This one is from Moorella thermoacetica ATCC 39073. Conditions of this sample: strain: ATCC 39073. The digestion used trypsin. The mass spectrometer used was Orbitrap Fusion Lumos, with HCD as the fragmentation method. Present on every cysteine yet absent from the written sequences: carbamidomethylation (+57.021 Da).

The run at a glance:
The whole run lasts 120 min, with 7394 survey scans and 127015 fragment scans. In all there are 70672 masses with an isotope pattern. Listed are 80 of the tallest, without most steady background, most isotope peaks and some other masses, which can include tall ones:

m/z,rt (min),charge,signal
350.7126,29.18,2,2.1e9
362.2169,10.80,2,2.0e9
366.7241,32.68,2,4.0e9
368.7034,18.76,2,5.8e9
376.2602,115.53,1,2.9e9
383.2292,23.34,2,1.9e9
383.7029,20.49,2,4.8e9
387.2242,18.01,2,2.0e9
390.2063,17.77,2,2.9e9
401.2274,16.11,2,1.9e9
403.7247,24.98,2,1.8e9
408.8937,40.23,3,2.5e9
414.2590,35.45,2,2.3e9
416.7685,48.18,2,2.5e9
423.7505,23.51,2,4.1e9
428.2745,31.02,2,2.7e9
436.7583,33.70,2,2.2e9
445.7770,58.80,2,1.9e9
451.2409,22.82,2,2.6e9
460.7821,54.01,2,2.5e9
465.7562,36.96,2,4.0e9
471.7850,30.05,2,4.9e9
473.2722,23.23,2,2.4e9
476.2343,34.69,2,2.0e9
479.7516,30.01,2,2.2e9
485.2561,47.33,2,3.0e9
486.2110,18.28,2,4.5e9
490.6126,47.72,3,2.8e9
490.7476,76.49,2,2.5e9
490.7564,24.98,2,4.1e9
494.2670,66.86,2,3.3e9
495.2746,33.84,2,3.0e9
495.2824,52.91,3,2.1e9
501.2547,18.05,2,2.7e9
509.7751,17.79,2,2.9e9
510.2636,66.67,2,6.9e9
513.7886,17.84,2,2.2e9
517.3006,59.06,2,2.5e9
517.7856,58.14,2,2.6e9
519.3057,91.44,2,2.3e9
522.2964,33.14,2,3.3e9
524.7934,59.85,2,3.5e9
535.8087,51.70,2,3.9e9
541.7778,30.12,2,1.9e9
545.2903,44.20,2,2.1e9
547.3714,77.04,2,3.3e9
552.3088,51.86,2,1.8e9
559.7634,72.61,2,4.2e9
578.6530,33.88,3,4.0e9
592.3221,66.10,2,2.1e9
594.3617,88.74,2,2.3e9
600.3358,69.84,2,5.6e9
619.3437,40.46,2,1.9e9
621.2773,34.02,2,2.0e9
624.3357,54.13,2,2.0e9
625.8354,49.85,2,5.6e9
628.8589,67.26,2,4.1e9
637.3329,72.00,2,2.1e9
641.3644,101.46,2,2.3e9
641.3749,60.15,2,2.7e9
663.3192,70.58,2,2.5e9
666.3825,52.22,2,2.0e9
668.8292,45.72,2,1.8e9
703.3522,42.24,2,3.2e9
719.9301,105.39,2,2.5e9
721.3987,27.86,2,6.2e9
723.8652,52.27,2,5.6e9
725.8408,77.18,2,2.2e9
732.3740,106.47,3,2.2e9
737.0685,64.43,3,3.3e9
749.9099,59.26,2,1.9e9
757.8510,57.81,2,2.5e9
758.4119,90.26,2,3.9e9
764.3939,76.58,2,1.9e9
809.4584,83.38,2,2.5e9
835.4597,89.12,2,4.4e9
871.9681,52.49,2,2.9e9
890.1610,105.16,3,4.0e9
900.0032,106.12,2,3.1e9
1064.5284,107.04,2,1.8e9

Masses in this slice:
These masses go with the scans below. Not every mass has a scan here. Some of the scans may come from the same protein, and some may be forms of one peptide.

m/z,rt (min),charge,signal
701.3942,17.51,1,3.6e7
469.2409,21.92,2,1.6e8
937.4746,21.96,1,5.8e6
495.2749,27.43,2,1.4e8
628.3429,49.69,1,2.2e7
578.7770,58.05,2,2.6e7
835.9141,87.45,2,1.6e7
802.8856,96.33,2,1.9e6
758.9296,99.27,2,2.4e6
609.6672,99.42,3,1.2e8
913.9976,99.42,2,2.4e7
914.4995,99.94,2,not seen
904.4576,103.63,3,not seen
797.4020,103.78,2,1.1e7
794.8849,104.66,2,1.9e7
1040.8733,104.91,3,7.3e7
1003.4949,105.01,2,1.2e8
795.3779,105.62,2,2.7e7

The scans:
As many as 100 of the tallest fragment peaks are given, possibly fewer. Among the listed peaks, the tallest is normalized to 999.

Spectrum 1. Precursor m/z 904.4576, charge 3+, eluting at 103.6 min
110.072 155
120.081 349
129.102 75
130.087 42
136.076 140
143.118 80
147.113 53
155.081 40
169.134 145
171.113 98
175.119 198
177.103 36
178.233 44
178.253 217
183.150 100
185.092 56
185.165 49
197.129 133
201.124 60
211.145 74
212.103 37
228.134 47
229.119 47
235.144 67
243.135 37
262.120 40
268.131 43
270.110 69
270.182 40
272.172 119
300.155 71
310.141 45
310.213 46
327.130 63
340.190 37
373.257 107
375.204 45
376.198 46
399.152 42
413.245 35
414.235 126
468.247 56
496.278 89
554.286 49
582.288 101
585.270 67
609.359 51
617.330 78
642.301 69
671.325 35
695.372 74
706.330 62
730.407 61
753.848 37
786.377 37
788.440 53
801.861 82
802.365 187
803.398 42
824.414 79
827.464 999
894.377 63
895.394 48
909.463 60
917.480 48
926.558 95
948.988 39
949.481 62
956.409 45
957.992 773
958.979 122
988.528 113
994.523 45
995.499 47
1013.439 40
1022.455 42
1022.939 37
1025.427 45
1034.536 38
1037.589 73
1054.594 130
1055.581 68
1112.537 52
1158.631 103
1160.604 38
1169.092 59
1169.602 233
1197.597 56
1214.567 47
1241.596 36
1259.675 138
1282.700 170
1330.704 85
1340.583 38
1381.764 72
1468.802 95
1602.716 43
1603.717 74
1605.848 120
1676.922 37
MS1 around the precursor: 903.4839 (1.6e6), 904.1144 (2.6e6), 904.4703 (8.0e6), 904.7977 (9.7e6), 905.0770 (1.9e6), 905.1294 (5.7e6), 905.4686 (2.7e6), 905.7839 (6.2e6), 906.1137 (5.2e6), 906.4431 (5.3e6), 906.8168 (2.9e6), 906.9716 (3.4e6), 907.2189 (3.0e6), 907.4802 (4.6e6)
Fragment ions: 175.119 = y1, 373.257 = y3, 617.330 = y5, 730.407 = y6, 827.464 = y7, 414.235 = y7^2, 1054.594 = y9, 1169.602 = y10, 1282.700 = y11, 1381.764 = y12, 1468.802 = y13, 1605.848 = y14, 1676.922 = y15, 1034.536 = y18^2, 1169.092 = y21^2, 1197.597 = y22^2, 171.113 = b2, 375.204 = b4, 1112.537 = b21^2, 300.155 = y5-H2O^2, 706.330 = b14-H2O^2, 143.118 = a2, 212.103 = GPG internal, 262.120 = GFG internal, 270.110 = PGD internal, 310.213 = VPI internal, 327.130 = GPGD internal, 340.190 = PIE internal, 399.152 = PGDE internal, 554.286 = PIEDV internal, 110.072 = imm H, 120.081 = imm F, 136.076 = imm Y
Top hit: IGFGPGDEVYAHSVLDQVPIEDVVR
Confidence in the match: confident, 99%
Other candidates: none found

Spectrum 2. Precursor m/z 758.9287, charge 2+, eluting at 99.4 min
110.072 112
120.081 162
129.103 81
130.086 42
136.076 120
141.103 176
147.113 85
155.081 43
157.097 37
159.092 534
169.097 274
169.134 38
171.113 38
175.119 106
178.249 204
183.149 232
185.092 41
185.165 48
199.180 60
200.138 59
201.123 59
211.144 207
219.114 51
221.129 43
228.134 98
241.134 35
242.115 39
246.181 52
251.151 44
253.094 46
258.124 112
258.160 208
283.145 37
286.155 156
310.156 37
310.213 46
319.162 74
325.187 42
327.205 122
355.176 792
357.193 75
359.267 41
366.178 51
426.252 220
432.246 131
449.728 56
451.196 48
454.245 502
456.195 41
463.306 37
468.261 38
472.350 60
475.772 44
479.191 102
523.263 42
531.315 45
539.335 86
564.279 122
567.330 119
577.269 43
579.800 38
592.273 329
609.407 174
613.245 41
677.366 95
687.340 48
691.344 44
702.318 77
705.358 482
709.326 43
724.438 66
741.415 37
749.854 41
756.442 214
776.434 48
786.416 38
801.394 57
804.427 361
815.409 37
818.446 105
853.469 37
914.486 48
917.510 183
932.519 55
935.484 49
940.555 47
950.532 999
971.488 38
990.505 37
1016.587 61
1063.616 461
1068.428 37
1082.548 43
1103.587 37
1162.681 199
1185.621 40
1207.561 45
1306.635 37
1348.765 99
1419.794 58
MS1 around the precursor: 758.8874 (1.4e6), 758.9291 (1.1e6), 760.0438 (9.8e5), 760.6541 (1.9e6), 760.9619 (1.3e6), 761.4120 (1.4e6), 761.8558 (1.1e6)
Fragment ions: 147.113 = y1, 246.181 = y2, 359.267 = y3, 472.350 = y4, 609.407 = y5, 724.438 = y6, 853.469 = y7, 950.532 = y8, 475.772 = y8^2, 1063.616 = y9, 1162.681 = y10, 1348.765 = y11, 1419.794 = y12, 169.097 = b2, 355.176 = b3, 454.245 = b4, 567.330 = b5, 523.263 = b9^2, 579.800 = b10^2, 129.103 = y1-H2O, 130.086 = y1-NH3, 932.519 = y8-H2O, 141.103 = a2, 426.252 = a4, 539.335 = a5, 183.149 = LP-CO internal, 211.144 = LP internal, 251.151 = HL internal, 253.094 = DH internal, 258.124 = AW internal, 258.160 = WV-CO internal, 286.155 = WV internal, 310.213 = VLP internal, 357.193 = AWV internal, 366.178 = DHL internal, 463.306 = HLLV internal, 479.191 = PEDH internal, 592.273 = PEDHL internal, 705.358 = PEDHLL internal, 110.072 = imm H, 159.092 = imm W
Top hit: PAWVLPEDHLLVK
Confidence in the match: confident, 99%
Other candidates: none found

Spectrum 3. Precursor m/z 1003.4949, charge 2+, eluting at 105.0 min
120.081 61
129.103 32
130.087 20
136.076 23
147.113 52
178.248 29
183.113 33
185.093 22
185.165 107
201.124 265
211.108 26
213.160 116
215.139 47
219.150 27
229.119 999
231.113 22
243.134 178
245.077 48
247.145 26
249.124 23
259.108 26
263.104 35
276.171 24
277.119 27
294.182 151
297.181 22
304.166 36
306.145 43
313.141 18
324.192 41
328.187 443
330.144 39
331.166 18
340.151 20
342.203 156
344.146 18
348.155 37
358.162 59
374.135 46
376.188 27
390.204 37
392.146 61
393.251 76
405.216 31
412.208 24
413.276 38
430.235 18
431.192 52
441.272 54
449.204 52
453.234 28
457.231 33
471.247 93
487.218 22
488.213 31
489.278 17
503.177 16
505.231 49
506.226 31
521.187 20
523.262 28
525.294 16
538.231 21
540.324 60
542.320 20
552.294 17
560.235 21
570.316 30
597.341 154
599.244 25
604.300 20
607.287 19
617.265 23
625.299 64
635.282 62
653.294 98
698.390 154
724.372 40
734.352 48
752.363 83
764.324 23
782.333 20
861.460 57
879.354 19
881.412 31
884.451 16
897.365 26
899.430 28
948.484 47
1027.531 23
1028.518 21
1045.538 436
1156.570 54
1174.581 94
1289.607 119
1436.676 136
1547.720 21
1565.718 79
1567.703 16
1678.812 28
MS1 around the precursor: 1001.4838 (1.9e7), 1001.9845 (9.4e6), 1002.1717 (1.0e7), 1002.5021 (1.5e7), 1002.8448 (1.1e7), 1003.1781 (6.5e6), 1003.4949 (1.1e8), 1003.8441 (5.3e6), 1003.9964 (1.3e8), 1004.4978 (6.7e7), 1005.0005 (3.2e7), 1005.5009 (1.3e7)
Fragment ions: 147.113 = y1, 294.182 = y2, 393.251 = y3, 540.324 = y4, 597.341 = y5, 698.390 = y6, 861.460 = y7, 948.484 = y8, 1045.538 = y9, 1174.581 = y10, 1289.607 = y11, 1436.676 = y12, 1565.718 = y13, 1678.812 = y14, 229.119 = b2, 328.187 = b3, 441.272 = b4, 570.316 = b5, 129.103 = y1-H2O, 130.087 = y1-NH3, 276.171 = y2-H2O, 1027.531 = y9-H2O, 1028.518 = y9-NH3, 1156.570 = y10-H2O, 1547.720 = y13-H2O, 211.108 = b2-H2O, 201.124 = a2, 413.276 = a4, 542.320 = a5, 185.093 = PS internal, 185.165 = VL-CO internal, 213.160 = VL internal, 215.139 = LE-CO internal, 219.150 = FV-CO internal, 243.134 = LE internal, 245.077 = DE internal, 247.145 = FV internal, 249.124 = EF-CO internal, 259.108 = EF-H2O internal, 263.104 = FD internal, 277.119 = EF internal, 304.166 = GFV internal, 306.145 = TGF internal, 324.192 = EVL-H2O internal, 330.144 = PSY-H2O internal, 342.203 = EVL internal, 348.155 = PSY internal, 374.135 = EFD-H2O internal, 390.204 = LEF internal, 392.146 = EFD internal, 405.216 = TGFV internal, 449.204 = PSYT internal, 471.247 = EVLE internal, 505.231 = LEFD internal, 506.226 = PSYTG internal, 521.187 = EFDE internal, 653.294 = PSYTGF internal, 120.081 = imm F, 136.076 = imm Y
Top hit: VEVLEFDEPSYTGFVFK
Confidence in the match: confident, 99%
Other candidates: none found

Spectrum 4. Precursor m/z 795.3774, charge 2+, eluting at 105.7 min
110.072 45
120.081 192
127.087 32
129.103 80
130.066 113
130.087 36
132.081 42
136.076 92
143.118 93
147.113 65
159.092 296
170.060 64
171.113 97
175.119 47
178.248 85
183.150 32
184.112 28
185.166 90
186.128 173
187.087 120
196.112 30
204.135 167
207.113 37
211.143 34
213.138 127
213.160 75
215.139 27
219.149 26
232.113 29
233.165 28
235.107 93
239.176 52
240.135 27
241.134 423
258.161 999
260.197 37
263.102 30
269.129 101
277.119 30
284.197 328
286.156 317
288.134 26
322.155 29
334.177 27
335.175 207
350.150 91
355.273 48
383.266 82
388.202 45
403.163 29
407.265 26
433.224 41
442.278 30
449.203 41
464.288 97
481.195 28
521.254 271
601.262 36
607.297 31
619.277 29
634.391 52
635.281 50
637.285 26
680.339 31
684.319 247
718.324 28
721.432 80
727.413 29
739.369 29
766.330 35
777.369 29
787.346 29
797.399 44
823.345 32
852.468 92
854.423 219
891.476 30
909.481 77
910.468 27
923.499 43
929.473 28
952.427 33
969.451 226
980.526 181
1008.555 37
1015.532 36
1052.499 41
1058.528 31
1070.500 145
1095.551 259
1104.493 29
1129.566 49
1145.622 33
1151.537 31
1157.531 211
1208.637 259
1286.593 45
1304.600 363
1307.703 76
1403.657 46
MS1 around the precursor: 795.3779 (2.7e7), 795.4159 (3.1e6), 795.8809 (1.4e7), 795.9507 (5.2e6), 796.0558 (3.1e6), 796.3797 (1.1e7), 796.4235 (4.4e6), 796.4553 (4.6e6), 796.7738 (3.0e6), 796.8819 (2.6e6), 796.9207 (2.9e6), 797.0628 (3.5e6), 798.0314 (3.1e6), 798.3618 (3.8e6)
Fragment ions: 147.113 = y1, 204.135 = y2, 335.175 = y3, 521.254 = y4, 684.319 = y5, 797.399 = y6, 854.423 = y7, 969.451 = y8, 1070.500 = y9, 1157.531 = y10, 1304.600 = y11, 1403.657 = y12, 286.156 = b2, 433.224 = b3, 129.103 = y1-H2O, 130.087 = y1-NH3, 952.427 = y8-NH3, 1286.593 = y11-H2O, 718.324 = b6-H2O, 258.161 = a2, 143.118 = GI-CO internal, 171.113 = GI internal, 207.113 = FS-CO internal, 235.107 = FS internal, 322.155 = YW-CO internal, 334.177 = VFS internal, 350.150 = YW internal, 449.203 = N[Deamidated]GIY internal, 481.195 = YWM internal, 120.081 = imm F, 136.076 = imm Y, 159.092 = imm W
Top hit: WVFSTN[Deamidated]GIYWMGK
Confidence in the match: confident, 99%
Other candidates: none found

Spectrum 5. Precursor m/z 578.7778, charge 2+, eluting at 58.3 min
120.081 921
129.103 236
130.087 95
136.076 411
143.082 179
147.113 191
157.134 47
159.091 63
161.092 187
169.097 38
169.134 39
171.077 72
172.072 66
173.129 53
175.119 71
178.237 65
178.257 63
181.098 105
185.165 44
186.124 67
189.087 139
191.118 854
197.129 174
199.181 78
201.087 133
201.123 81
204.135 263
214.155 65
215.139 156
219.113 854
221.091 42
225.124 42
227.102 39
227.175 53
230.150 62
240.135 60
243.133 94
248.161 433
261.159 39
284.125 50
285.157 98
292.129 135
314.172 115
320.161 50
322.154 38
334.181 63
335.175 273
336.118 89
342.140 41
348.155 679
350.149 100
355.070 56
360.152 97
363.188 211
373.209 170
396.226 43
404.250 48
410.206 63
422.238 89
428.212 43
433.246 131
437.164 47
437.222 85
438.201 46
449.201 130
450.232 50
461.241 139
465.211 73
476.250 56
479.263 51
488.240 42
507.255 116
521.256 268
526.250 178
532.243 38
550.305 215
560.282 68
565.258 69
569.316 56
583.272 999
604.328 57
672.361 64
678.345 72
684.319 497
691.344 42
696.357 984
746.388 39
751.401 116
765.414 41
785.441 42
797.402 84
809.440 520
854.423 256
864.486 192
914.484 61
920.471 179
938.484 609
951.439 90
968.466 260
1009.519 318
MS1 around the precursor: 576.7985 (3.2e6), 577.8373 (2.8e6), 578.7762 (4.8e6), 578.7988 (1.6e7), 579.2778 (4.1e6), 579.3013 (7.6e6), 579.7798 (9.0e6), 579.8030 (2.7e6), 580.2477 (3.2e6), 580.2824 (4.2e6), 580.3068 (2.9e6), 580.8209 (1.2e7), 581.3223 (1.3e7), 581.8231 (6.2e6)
Compared with scan 4, the neutral mass is about 433.20 Da lighter. Shared peaks include that scan's y1, y2, y3, y4, y5, y6 and y7.
Fragment ions: 147.113 = y1, 204.135 = y2, 335.175 = y3, 521.256 = y4, 684.319 = y5, 797.402 = y6, 854.423 = y7, 968.466 = y8, 189.087 = b2, 360.152 = b4, 129.103 = y1-H2O, 130.087 = y1-NH3, 186.124 = y2-H2O, 951.439 = y8-NH3, 171.077 = b2-H2O, 342.140 = b4-H2O, 161.092 = a2, 285.157 = NGI internal, 136.076 = imm Y, 159.091 = imm W
Top hit: STNGIYWMGK
Confidence in the match: confident, 99%
Other candidates: none found

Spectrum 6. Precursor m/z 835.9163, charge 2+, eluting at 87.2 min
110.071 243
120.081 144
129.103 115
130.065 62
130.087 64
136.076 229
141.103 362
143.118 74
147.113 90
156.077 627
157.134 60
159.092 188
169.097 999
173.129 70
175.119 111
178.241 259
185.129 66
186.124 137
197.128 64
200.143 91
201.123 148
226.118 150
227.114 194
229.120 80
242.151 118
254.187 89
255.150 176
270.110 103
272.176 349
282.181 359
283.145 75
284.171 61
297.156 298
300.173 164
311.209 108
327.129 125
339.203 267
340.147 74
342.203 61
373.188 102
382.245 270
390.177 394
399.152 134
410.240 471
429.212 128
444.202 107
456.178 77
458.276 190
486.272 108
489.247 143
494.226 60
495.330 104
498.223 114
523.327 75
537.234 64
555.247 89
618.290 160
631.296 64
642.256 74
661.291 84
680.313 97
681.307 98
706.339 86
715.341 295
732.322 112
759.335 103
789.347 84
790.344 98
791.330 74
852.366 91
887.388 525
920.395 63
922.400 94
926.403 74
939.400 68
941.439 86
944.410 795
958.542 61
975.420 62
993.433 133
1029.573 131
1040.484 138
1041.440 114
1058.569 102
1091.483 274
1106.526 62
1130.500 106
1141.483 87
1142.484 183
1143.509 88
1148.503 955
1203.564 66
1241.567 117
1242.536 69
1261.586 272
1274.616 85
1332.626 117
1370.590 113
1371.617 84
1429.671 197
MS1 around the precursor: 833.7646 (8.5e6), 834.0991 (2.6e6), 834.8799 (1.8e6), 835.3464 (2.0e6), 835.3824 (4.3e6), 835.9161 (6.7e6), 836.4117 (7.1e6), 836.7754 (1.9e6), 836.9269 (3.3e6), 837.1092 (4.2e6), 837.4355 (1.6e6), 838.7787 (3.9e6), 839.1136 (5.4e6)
Fragment ions: 156.077 = y1, 227.114 = y2, 390.177 = y3, 489.247 = y4, 618.290 = y5, 790.344 = y7, 887.388 = y8, 444.202 = y8^2, 944.410 = y9, 1091.483 = y10, 1148.503 = y11, 1261.586 = y12, 631.296 = y12^2, 1332.626 = y13, 1429.671 = y14, 715.341 = y14^2, 242.151 = b3, 339.203 = b4, 410.240 = b5, 523.327 = b6, 926.403 = y9-H2O, 537.234 = y10-H2O^2, 1130.500 = y11-H2O, 706.339 = y14-H2O^2, 311.209 = a4, 382.245 = a5, 495.330 = a6, 141.103 = PA-CO internal, 157.134 = AI-CO internal, 169.097 = PA internal, 185.129 = AI internal, 201.123 = EV-CO internal, 229.120 = EV internal, 270.110 = PGD internal, 282.181 = IPA internal, 327.129 = GPGD internal, 399.152 = PGDE internal, 486.272 = PAIGF internal, 498.223 = PGDEV internal, 110.071 = imm H, 120.081 = imm F, 136.076 = imm Y
Top hit: AGIPAIGFGPGDEVYAH
Confidence in the match: confident, 99%
Other candidates: none found

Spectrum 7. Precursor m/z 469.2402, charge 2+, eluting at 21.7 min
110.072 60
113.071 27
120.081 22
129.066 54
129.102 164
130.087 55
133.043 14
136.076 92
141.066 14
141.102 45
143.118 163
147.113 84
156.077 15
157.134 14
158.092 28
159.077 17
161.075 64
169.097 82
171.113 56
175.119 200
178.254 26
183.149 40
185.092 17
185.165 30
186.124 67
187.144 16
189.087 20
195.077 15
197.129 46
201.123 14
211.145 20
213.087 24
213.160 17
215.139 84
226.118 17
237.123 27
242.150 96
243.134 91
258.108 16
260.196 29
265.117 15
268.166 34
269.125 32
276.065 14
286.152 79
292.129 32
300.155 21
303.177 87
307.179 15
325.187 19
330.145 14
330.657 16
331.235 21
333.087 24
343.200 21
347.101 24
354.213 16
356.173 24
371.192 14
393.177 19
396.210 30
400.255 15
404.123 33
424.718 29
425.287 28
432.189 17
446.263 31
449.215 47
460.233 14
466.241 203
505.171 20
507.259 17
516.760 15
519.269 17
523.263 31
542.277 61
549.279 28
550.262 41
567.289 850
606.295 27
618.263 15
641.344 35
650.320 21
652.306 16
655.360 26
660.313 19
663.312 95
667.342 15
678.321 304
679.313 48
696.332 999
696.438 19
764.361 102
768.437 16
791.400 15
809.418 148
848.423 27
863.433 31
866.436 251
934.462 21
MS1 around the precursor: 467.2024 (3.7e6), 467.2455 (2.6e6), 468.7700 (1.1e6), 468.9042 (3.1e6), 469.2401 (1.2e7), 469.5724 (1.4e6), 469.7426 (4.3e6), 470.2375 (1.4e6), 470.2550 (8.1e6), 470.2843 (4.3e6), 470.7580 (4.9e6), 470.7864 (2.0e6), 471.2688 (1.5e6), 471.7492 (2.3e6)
Fragment ions: 175.119 = y1, 303.177 = y2, 466.241 = y3, 567.289 = y4, 696.332 = y5, 809.418 = y6, 866.436 = y7, 129.066 = b2, 242.150 = b3, 371.192 = b4, 158.092 = y1-NH3, 286.152 = y2-NH3, 449.215 = y3-NH3, 549.279 = y4-H2O, 550.262 = y4-NH3, 678.321 = y5-H2O, 791.400 = y6-H2O, 396.210 = y6-H2O^2, 848.423 = y7-H2O, 424.718 = y7-H2O^2, 343.200 = a4, 460.233 = parent-H2O^2, 143.118 = GL-CO internal, 171.113 = GL internal, 215.139 = LE-CO internal, 237.123 = TY-CO internal, 243.134 = LE internal, 265.117 = TY internal, 292.129 = YQ internal, 300.155 = GLE internal, 393.177 = TYQ internal, 136.076 = imm Y
Top hit: AGLETYQR
Confidence in the match: confident, 99%
Other candidates: none found
Looks chimeric with: GMGKPAVTGCDAIK [z=3] - 147.113 = y1, 260.196 = y2, 331.235 = y3, 446.263 = y4, 542.277 = b6, 606.295 = y5, 641.344 = b7, 663.312 = y6, 764.361 = y7, 863.433 = y8, 934.462 = y9

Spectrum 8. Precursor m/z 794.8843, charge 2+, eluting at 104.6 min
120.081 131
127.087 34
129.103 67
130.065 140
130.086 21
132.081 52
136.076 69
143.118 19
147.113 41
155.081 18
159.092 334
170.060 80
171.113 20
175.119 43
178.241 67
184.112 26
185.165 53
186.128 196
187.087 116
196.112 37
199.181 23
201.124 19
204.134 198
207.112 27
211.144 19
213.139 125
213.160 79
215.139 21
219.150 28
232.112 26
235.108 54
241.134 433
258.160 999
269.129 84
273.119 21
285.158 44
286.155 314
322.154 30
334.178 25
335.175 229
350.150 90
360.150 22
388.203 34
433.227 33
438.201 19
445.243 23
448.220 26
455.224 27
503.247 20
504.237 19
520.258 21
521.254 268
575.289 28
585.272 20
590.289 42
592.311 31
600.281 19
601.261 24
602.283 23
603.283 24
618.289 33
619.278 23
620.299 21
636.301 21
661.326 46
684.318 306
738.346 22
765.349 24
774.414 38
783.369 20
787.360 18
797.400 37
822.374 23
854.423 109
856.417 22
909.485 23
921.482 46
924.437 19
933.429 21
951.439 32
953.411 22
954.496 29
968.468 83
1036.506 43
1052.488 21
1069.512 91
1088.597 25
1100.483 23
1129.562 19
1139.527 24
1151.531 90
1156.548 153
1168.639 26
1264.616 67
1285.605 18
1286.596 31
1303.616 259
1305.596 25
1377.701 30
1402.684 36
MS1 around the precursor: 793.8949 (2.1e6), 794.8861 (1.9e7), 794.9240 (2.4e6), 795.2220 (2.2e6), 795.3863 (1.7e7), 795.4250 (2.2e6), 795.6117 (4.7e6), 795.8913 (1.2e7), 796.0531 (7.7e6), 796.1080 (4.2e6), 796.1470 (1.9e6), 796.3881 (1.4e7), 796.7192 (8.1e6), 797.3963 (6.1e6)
Compared with scan 4, the neutral mass is about 0.99 Da lighter. Shared peaks include that scan's b3, y1, y2, y3, y4, y5, y6 and y7. Shifted by that mass: scan 4's y8 to 968.468, y9 to 1069.512, y10 to 1156.548, y11 to 1303.616, y12 to 1402.684.
Fragment ions: 147.113 = y1, 204.134 = y2, 335.175 = y3, 521.254 = y4, 684.318 = y5, 797.400 = y6, 854.423 = y7, 968.468 = y8, 1069.512 = y9, 1156.548 = y10, 1303.616 = y11, 1402.684 = y12, 286.155 = b2, 433.227 = b3, 520.258 = b4, 129.103 = y1-H2O, 130.086 = y1-NH3, 503.247 = y4-H2O, 951.439 = y8-NH3, 1052.488 = y9-NH3, 1139.527 = y10-NH3, 1285.605 = y11-H2O, 1286.596 = y11-NH3, 258.160 = a2, 143.118 = GI-CO internal, 171.113 = GI internal, 207.112 = FS-CO internal, 235.108 = FS internal, 273.119 = TNG internal, 285.158 = NGI internal, 322.154 = YW-CO internal, 334.178 = VFS internal, 350.150 = YW internal, 360.150 = STNG internal, 448.220 = NGIY internal, 120.081 = imm F, 136.076 = imm Y, 159.092 = imm W
Top hit: WVFSTNGIYWMGK
Confidence in the match: confident, 99%
Other candidates: none found
Looks chimeric with: VLIIDDFLASGEAAR [z=2] - 175.119 = y1, 213.160 = b2, 590.289 = y6, 661.326 = y7, 774.414 = y8, 921.482 = y9, 1036.506 = y10, 1151.531 = y11, 1264.616 = y12, 1377.701 = y13

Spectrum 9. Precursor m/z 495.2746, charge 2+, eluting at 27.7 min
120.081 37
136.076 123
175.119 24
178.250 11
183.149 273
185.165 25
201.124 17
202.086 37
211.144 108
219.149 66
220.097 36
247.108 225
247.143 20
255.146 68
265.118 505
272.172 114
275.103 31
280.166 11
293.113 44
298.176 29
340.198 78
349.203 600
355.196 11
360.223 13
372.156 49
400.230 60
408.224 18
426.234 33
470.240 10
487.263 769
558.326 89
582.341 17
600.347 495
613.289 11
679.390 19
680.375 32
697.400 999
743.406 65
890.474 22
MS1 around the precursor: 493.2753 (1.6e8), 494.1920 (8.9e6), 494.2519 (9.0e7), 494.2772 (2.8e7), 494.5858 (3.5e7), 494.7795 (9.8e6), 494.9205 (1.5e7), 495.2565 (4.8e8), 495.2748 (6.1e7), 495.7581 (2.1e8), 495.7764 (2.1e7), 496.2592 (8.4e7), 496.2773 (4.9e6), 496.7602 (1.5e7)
Fragment ions: 360.223 = y4, 558.326 = y6, 743.406 = y8, 890.474 = y9, 247.143 = b2, 219.149 = a2, 120.081 = imm F
Top hit: VFGQPTGVGK
Confidence in the match: fairly confident, 90%
Other candidates: none found

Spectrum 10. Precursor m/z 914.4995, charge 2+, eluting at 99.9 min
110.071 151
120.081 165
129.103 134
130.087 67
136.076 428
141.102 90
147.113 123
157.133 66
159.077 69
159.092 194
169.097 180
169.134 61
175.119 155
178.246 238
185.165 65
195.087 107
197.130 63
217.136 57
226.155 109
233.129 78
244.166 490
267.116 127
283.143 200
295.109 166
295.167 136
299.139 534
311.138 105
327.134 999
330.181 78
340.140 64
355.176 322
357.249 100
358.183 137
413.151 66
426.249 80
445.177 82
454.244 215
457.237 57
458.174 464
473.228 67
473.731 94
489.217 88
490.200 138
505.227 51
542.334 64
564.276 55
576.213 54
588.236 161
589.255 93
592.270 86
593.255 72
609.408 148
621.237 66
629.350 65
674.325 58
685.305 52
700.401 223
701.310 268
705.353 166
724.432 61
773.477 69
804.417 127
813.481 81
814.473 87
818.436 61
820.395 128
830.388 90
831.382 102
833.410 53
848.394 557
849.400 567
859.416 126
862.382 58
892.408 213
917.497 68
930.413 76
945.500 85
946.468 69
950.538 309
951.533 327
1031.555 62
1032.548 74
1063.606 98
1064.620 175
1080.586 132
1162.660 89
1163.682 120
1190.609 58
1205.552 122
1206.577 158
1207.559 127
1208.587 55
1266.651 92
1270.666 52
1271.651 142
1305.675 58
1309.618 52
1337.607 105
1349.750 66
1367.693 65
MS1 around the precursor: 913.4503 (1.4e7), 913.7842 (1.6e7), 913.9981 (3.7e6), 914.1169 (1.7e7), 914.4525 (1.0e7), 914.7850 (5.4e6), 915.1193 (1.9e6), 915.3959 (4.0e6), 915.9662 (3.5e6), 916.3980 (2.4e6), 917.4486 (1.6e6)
Fragment ions: 147.113 = y1, 609.408 = y5, 724.432 = y6, 950.538 = y8, 1063.606 = y9, 311.138 = b2, 129.103 = y1-H2O, 130.087 = y1-NH3, 283.143 = a2, 110.071 = imm H, 120.081 = imm F, 136.076 = imm Y, 159.092 = imm W, 951.533 = y8 M+1
Top hit: YFPAWVLPEDHLLVK with an M+1 precursor
Confidence in the match: leaning, 70%
Other candidates: anything else - doubtful, 30%

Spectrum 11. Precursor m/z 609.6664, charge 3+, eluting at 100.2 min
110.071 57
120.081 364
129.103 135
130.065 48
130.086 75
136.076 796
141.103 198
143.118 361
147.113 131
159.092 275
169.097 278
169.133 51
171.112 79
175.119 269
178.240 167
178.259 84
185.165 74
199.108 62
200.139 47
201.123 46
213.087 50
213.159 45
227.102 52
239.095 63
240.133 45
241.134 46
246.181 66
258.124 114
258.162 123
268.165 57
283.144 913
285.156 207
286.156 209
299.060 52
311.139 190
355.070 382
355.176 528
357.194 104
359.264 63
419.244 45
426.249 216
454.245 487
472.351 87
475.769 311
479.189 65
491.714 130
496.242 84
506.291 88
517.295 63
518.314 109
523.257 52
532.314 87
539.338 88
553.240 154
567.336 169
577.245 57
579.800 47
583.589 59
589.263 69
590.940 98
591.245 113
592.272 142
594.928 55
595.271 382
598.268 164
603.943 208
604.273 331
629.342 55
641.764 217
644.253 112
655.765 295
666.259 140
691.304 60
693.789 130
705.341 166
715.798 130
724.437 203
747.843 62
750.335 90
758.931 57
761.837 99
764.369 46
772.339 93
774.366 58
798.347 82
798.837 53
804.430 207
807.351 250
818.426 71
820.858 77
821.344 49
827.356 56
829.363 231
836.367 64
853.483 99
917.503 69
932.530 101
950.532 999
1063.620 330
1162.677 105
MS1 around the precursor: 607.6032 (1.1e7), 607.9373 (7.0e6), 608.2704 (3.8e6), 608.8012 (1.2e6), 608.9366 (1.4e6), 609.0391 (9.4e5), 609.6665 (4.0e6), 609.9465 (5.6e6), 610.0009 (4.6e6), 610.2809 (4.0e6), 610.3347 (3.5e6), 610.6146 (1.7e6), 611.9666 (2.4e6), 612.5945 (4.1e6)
Compared with scan 2, this peptide measures about 310.13 Da heavier. The peaks in common include that scan's y3, y4, y6, y7, y8, y8^2, y9 and y10. Shifted by that mass: that scan's b4 to 764.369 (b6 here).
Fragment ions: 147.113 = y1, 246.181 = y2, 359.264 = y3, 472.351 = y4, 724.437 = y6, 853.483 = y7, 950.532 = y8, 475.769 = y8^2, 1063.620 = y9, 532.314 = y9^2, 1162.677 = y10, 758.931 = y13^2, 506.291 = y13^3, 311.139 = b2, 764.369 = b6, 129.103 = y1-H2O, 130.086 = y1-NH3, 932.530 = y8-H2O, 283.144 = a2, 355.176 = PAW internal, 357.194 = AWV internal, 454.245 = PAWV internal, 479.189 = PEDH internal, 592.272 = PEDHL internal, 110.071 = imm H, 120.081 = imm F, 136.076 = imm Y, 159.092 = imm W
Top hit: YFPAWVLPEDHLLVK
Confidence in the match: confident, 99%
Other candidates: none found

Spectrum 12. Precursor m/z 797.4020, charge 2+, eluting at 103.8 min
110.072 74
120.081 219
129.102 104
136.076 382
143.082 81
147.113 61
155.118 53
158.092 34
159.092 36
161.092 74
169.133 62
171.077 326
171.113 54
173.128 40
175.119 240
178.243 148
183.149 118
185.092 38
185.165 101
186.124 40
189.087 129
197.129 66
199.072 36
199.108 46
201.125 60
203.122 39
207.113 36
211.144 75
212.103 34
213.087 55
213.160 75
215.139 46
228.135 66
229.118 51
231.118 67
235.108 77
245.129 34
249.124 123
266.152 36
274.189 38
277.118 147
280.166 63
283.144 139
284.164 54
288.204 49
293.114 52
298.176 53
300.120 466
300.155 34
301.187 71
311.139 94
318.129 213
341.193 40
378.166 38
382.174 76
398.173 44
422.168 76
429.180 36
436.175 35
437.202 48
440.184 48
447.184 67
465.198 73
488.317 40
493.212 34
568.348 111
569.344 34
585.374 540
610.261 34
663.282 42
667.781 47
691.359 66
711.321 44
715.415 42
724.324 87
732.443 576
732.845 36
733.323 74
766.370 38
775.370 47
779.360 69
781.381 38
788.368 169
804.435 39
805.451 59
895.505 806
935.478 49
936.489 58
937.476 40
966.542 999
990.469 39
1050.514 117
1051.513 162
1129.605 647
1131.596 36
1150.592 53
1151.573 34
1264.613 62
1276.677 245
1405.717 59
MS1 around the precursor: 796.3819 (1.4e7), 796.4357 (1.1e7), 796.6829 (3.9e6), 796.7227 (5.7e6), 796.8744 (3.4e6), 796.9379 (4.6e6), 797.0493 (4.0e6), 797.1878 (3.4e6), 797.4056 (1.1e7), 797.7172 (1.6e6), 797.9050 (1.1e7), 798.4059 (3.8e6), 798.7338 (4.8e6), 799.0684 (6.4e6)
Fragment ions: 175.119 = y1, 288.204 = y2, 488.317 = y4, 585.374 = y5, 732.443 = y6, 895.505 = y7, 966.542 = y8, 1129.605 = y9, 1276.677 = y10, 1405.717 = y11, 189.087 = b2, 318.129 = b3, 465.198 = b4, 158.092 = y1-NH3, 568.348 = y5-NH3, 715.415 = y6-NH3, 171.077 = b2-H2O, 300.120 = b3-H2O, 447.184 = b4-H2O, 161.092 = a2, 437.202 = a4, 171.113 = PT-CO internal, 173.128 = TV-CO internal, 185.165 = VL-CO internal, 199.108 = PT internal, 201.125 = TV internal, 207.113 = YA-CO internal, 213.160 = VL internal, 235.108 = YA internal, 245.129 = FP internal, 249.124 = EF-CO internal, 277.118 = EF internal, 280.166 = PTV-H2O internal, 283.144 = FY-CO internal, 298.176 = PTV internal, 311.139 = FY internal, 378.166 = TEF internal, 382.174 = FYA internal, 398.173 = YAY internal, 440.184 = EFY internal, 120.081 = imm F, 136.076 = imm Y
Top hit: STEFYAYFPTVLR
Confidence in the match: confident, 99%
Other candidates: none found

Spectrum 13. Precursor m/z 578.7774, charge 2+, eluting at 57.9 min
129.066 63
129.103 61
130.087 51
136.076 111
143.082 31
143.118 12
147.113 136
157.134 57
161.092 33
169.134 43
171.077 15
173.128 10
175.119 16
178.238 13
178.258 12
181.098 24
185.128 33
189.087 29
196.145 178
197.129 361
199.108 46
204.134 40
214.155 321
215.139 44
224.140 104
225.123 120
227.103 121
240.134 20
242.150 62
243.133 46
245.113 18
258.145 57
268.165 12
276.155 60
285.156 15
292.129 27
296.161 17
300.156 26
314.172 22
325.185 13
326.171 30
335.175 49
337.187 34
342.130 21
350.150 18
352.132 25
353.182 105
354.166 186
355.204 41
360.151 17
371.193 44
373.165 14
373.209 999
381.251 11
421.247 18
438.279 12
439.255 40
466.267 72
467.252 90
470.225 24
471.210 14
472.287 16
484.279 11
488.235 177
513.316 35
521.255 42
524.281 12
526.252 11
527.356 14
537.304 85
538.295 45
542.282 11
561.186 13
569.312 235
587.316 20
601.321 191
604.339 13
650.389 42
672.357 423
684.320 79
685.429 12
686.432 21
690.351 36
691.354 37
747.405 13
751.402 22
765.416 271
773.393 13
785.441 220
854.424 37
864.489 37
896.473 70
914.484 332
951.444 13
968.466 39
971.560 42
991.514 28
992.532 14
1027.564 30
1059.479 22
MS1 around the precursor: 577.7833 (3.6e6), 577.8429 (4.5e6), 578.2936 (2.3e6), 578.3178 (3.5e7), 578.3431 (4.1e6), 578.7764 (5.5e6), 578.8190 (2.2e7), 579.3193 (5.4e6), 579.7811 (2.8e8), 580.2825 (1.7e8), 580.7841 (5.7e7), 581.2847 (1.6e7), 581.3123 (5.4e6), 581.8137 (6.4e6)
The same precursor as scan 5 and at about the same time. Shared peaks include that scan's b4, y1, y2, y3, y4, y5, y7 and y8.
Fragment ions: 147.113 = y1, 204.134 = y2, 335.175 = y3, 521.255 = y4, 684.320 = y5, 854.424 = y7, 968.466 = y8, 189.087 = b2, 360.151 = b4, 129.103 = y1-H2O, 130.087 = y1-NH3, 951.444 = y8-NH3, 526.252 = y9-H2O^2, 171.077 = b2-H2O, 161.092 = a2, 136.076 = imm Y
Top hit: STNGIYWMGK
Confidence in the match: fairly confident, 90%
Other candidates: none found

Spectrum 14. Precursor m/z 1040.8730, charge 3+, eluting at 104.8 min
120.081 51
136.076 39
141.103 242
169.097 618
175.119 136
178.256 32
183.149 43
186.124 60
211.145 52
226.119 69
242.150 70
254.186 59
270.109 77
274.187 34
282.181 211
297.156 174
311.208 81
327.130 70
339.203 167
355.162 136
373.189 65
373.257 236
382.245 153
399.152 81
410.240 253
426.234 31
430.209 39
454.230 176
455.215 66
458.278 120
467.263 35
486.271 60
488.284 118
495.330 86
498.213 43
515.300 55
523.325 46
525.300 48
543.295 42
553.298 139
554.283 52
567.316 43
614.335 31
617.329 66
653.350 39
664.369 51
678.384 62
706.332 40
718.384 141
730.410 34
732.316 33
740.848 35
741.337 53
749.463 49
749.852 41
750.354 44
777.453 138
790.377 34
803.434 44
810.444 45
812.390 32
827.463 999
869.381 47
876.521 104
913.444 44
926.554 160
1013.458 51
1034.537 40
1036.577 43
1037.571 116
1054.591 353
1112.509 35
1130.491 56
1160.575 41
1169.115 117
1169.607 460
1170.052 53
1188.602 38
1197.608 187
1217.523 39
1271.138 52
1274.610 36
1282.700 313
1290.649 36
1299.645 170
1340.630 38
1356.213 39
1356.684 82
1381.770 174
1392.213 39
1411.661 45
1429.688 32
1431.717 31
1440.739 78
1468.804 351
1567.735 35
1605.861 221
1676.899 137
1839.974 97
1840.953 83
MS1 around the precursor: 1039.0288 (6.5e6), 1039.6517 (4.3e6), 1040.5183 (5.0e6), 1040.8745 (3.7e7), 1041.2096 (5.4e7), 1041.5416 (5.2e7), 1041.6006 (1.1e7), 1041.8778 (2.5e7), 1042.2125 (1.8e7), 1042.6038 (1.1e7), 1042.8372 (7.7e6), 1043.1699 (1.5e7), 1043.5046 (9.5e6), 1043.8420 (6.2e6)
Compared with scan 1, this peptide measures about 409.25 Da heavier. Shared peaks include scan 1's y10, y11, y12, y13, y14, y15, y18^2 and y22^2.
Fragment ions: 175.119 = y1, 274.187 = y2, 373.257 = y3, 488.284 = y4, 617.329 = y5, 730.410 = y6, 827.463 = y7, 1054.591 = y9, 1169.607 = y10, 1282.700 = y11, 1381.770 = y12, 1468.804 = y13, 1605.861 = y14, 803.434 = y14^2, 1676.899 = y15, 1839.974 = y16, 1034.537 = y18^2, 1197.608 = y22^2, 1271.138 = y23^2, 1299.645 = y24^2, 242.150 = b3, 339.203 = b4, 410.240 = b5, 523.325 = b6, 810.444 = y7-NH3, 1036.577 = y9-H2O, 1037.571 = y9-NH3, 1160.575 = y21-NH3^2, 1188.602 = y22-H2O^2, 1290.649 = y24-H2O^2, 1431.717 = y27-NH3^2, 311.208 = a4, 382.245 = a5, 495.330 = a6, 141.103 = PA-CO internal, 169.097 = PA internal, 183.149 = IP-CO internal, 211.145 = IP internal, 270.109 = PGD internal, 282.181 = IPA internal, 327.130 = GPGD internal, 399.152 = PGDE internal, 455.215 = PIED internal, 486.271 = PAIGF internal, 543.295 = PAIGFG internal, 554.283 = PIEDV internal, 653.350 = PIEDVV internal, 120.081 = imm F, 136.076 = imm Y
Top hit: AGIPAIGFGPGDEVYAHSVLDQVPIEDVVR
Confidence in the match: confident, 99%
Other candidates: none found

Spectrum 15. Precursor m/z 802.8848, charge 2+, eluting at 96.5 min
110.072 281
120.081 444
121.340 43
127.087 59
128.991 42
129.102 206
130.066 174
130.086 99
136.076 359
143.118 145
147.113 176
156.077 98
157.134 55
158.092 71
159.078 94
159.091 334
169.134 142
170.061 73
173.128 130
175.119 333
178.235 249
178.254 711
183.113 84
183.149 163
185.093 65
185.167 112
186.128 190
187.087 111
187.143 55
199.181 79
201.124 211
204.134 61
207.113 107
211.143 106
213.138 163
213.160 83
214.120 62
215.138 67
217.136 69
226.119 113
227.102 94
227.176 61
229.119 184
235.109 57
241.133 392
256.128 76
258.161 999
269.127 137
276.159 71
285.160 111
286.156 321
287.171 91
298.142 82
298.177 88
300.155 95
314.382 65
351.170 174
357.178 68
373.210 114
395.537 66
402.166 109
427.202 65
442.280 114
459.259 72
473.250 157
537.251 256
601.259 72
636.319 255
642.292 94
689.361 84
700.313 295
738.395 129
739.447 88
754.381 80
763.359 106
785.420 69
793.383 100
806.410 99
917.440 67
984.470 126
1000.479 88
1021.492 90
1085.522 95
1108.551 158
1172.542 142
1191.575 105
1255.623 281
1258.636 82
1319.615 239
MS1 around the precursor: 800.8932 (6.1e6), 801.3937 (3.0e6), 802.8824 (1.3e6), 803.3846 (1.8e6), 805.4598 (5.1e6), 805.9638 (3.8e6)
Against scan 8, the neutral mass is about 16.00 Da heavier. The peaks in common include that scan's b2, y1 and y2. Shifted by that mass: scan 8's y3 to 351.170, y4 to 537.251, y5 to 700.313, y8 to 984.470, y9 to 1085.522.
Fragment ions: 147.113 = y1, 204.134 = y2, 351.170 = y3, 537.251 = y4, 700.313 = y5, 984.470 = y8, 1085.522 = y9, 1172.542 = y10, 1319.615 = y11, 286.156 = b2, 129.102 = y1-H2O, 130.086 = y1-NH3, 287.171 = y3-CH4SO, 473.250 = y4-CH4SO, 636.319 = y5-CH4SO, 427.202 = y7-NH3^2, 1108.551 = y10-CH4SO, 258.161 = a2, 120.081 = imm F, 136.076 = imm Y, 159.091 = imm W
Top hit: WVFSTNGIYWM[Oxidation]GK
Confidence in the match: confident, 99%
Other candidates: none found

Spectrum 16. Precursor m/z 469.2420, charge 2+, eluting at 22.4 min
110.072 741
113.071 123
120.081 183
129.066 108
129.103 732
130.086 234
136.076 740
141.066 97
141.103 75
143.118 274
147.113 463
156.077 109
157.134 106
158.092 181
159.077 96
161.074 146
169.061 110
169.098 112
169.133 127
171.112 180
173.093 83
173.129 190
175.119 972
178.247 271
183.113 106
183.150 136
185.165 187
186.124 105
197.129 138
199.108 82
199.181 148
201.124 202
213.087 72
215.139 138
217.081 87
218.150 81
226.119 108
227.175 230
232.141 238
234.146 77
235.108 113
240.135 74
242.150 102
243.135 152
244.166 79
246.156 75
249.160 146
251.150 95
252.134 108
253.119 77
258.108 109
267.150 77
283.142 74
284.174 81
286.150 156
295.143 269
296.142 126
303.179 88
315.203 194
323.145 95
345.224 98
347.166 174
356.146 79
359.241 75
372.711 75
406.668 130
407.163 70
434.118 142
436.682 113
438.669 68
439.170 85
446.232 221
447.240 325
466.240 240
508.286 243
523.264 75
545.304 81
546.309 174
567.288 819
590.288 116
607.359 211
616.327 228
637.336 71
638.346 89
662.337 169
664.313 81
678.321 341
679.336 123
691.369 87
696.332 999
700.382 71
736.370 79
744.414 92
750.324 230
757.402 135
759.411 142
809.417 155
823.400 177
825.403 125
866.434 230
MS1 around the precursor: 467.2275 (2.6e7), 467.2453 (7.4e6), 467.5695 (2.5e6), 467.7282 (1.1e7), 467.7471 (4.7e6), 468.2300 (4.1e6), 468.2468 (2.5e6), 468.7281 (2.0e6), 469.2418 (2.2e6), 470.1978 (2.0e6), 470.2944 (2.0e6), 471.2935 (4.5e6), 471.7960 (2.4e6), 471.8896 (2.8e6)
The same precursor as scan 7. The peaks in common include scan 7's b3, y1, y2, y3, y4, y5, y6 and y7.
Fragment ions: 175.119 = y1, 303.179 = y2, 466.240 = y3, 567.288 = y4, 696.332 = y5, 809.417 = y6, 866.434 = y7, 129.066 = b2, 242.150 = b3, 158.092 = y1-NH3, 286.150 = y2-NH3, 678.321 = y5-H2O, 136.076 = imm Y
Top hit: AGLETYQR
Confidence in the match: confident, 99%
Other candidates: none found

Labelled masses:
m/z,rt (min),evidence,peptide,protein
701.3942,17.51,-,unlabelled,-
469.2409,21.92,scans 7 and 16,AGLETYQR,Peptidase dimerization (Q2RHZ1)
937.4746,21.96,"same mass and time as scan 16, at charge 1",AGLETYQR,Peptidase dimerization (Q2RHZ1)
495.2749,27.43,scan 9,VFGQPTGVGK,Peptidase dimerization (Q2RHZ1)
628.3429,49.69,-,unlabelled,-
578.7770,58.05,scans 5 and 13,STNGIYWMGK,Peptidase dimerization (Q2RHZ1)
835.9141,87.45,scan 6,AGIPAIGFGPGDEVYAH,Peptidase dimerization (Q2RHZ1)
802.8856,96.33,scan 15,WVFSTNGIYWM[Oxidation]GK,Peptidase dimerization (Q2RHZ1)
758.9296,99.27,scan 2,PAWVLPEDHLLVK,Peptidase dimerization (Q2RHZ1)
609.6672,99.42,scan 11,YFPAWVLPEDHLLVK,Peptidase dimerization (Q2RHZ1)
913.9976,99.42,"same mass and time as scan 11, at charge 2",YFPAWVLPEDHLLVK,Peptidase dimerization (Q2RHZ1)
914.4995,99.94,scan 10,YFPAWVLPEDHLLVK with an M+1 precursor (uncertain),"Peptidase dimerization (Q2RHZ1), if the peptide is right"
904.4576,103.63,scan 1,IGFGPGDEVYAHSVLDQVPIEDVVR,Peptidase dimerization (Q2RHZ1)
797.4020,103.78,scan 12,STEFYAYFPTVLR,Peptidase dimerization (Q2RHZ1)
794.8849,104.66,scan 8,WVFSTNGIYWMGK,Peptidase dimerization (Q2RHZ1)
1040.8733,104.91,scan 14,AGIPAIGFGPGDEVYAHSVLDQVPIEDVVR,Peptidase dimerization (Q2RHZ1)
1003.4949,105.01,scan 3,VEVLEFDEPSYTGFVFK,Peptidase dimerization (Q2RHZ1)
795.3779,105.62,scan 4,WVFSTN[Deamidated]GIYWMGK,Peptidase dimerization (Q2RHZ1)

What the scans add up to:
- Scans 1, 2, 3, 4, 5, 6, 7, 8, 9, 11, 12, 13, 14, 15 and 16: 11 peptides of Peptidase dimerization (Moth_1646, Q2RHZ1). These scans cover residues 288-304 and 308-396 of its 401 residues. Scan 10 may belong here too.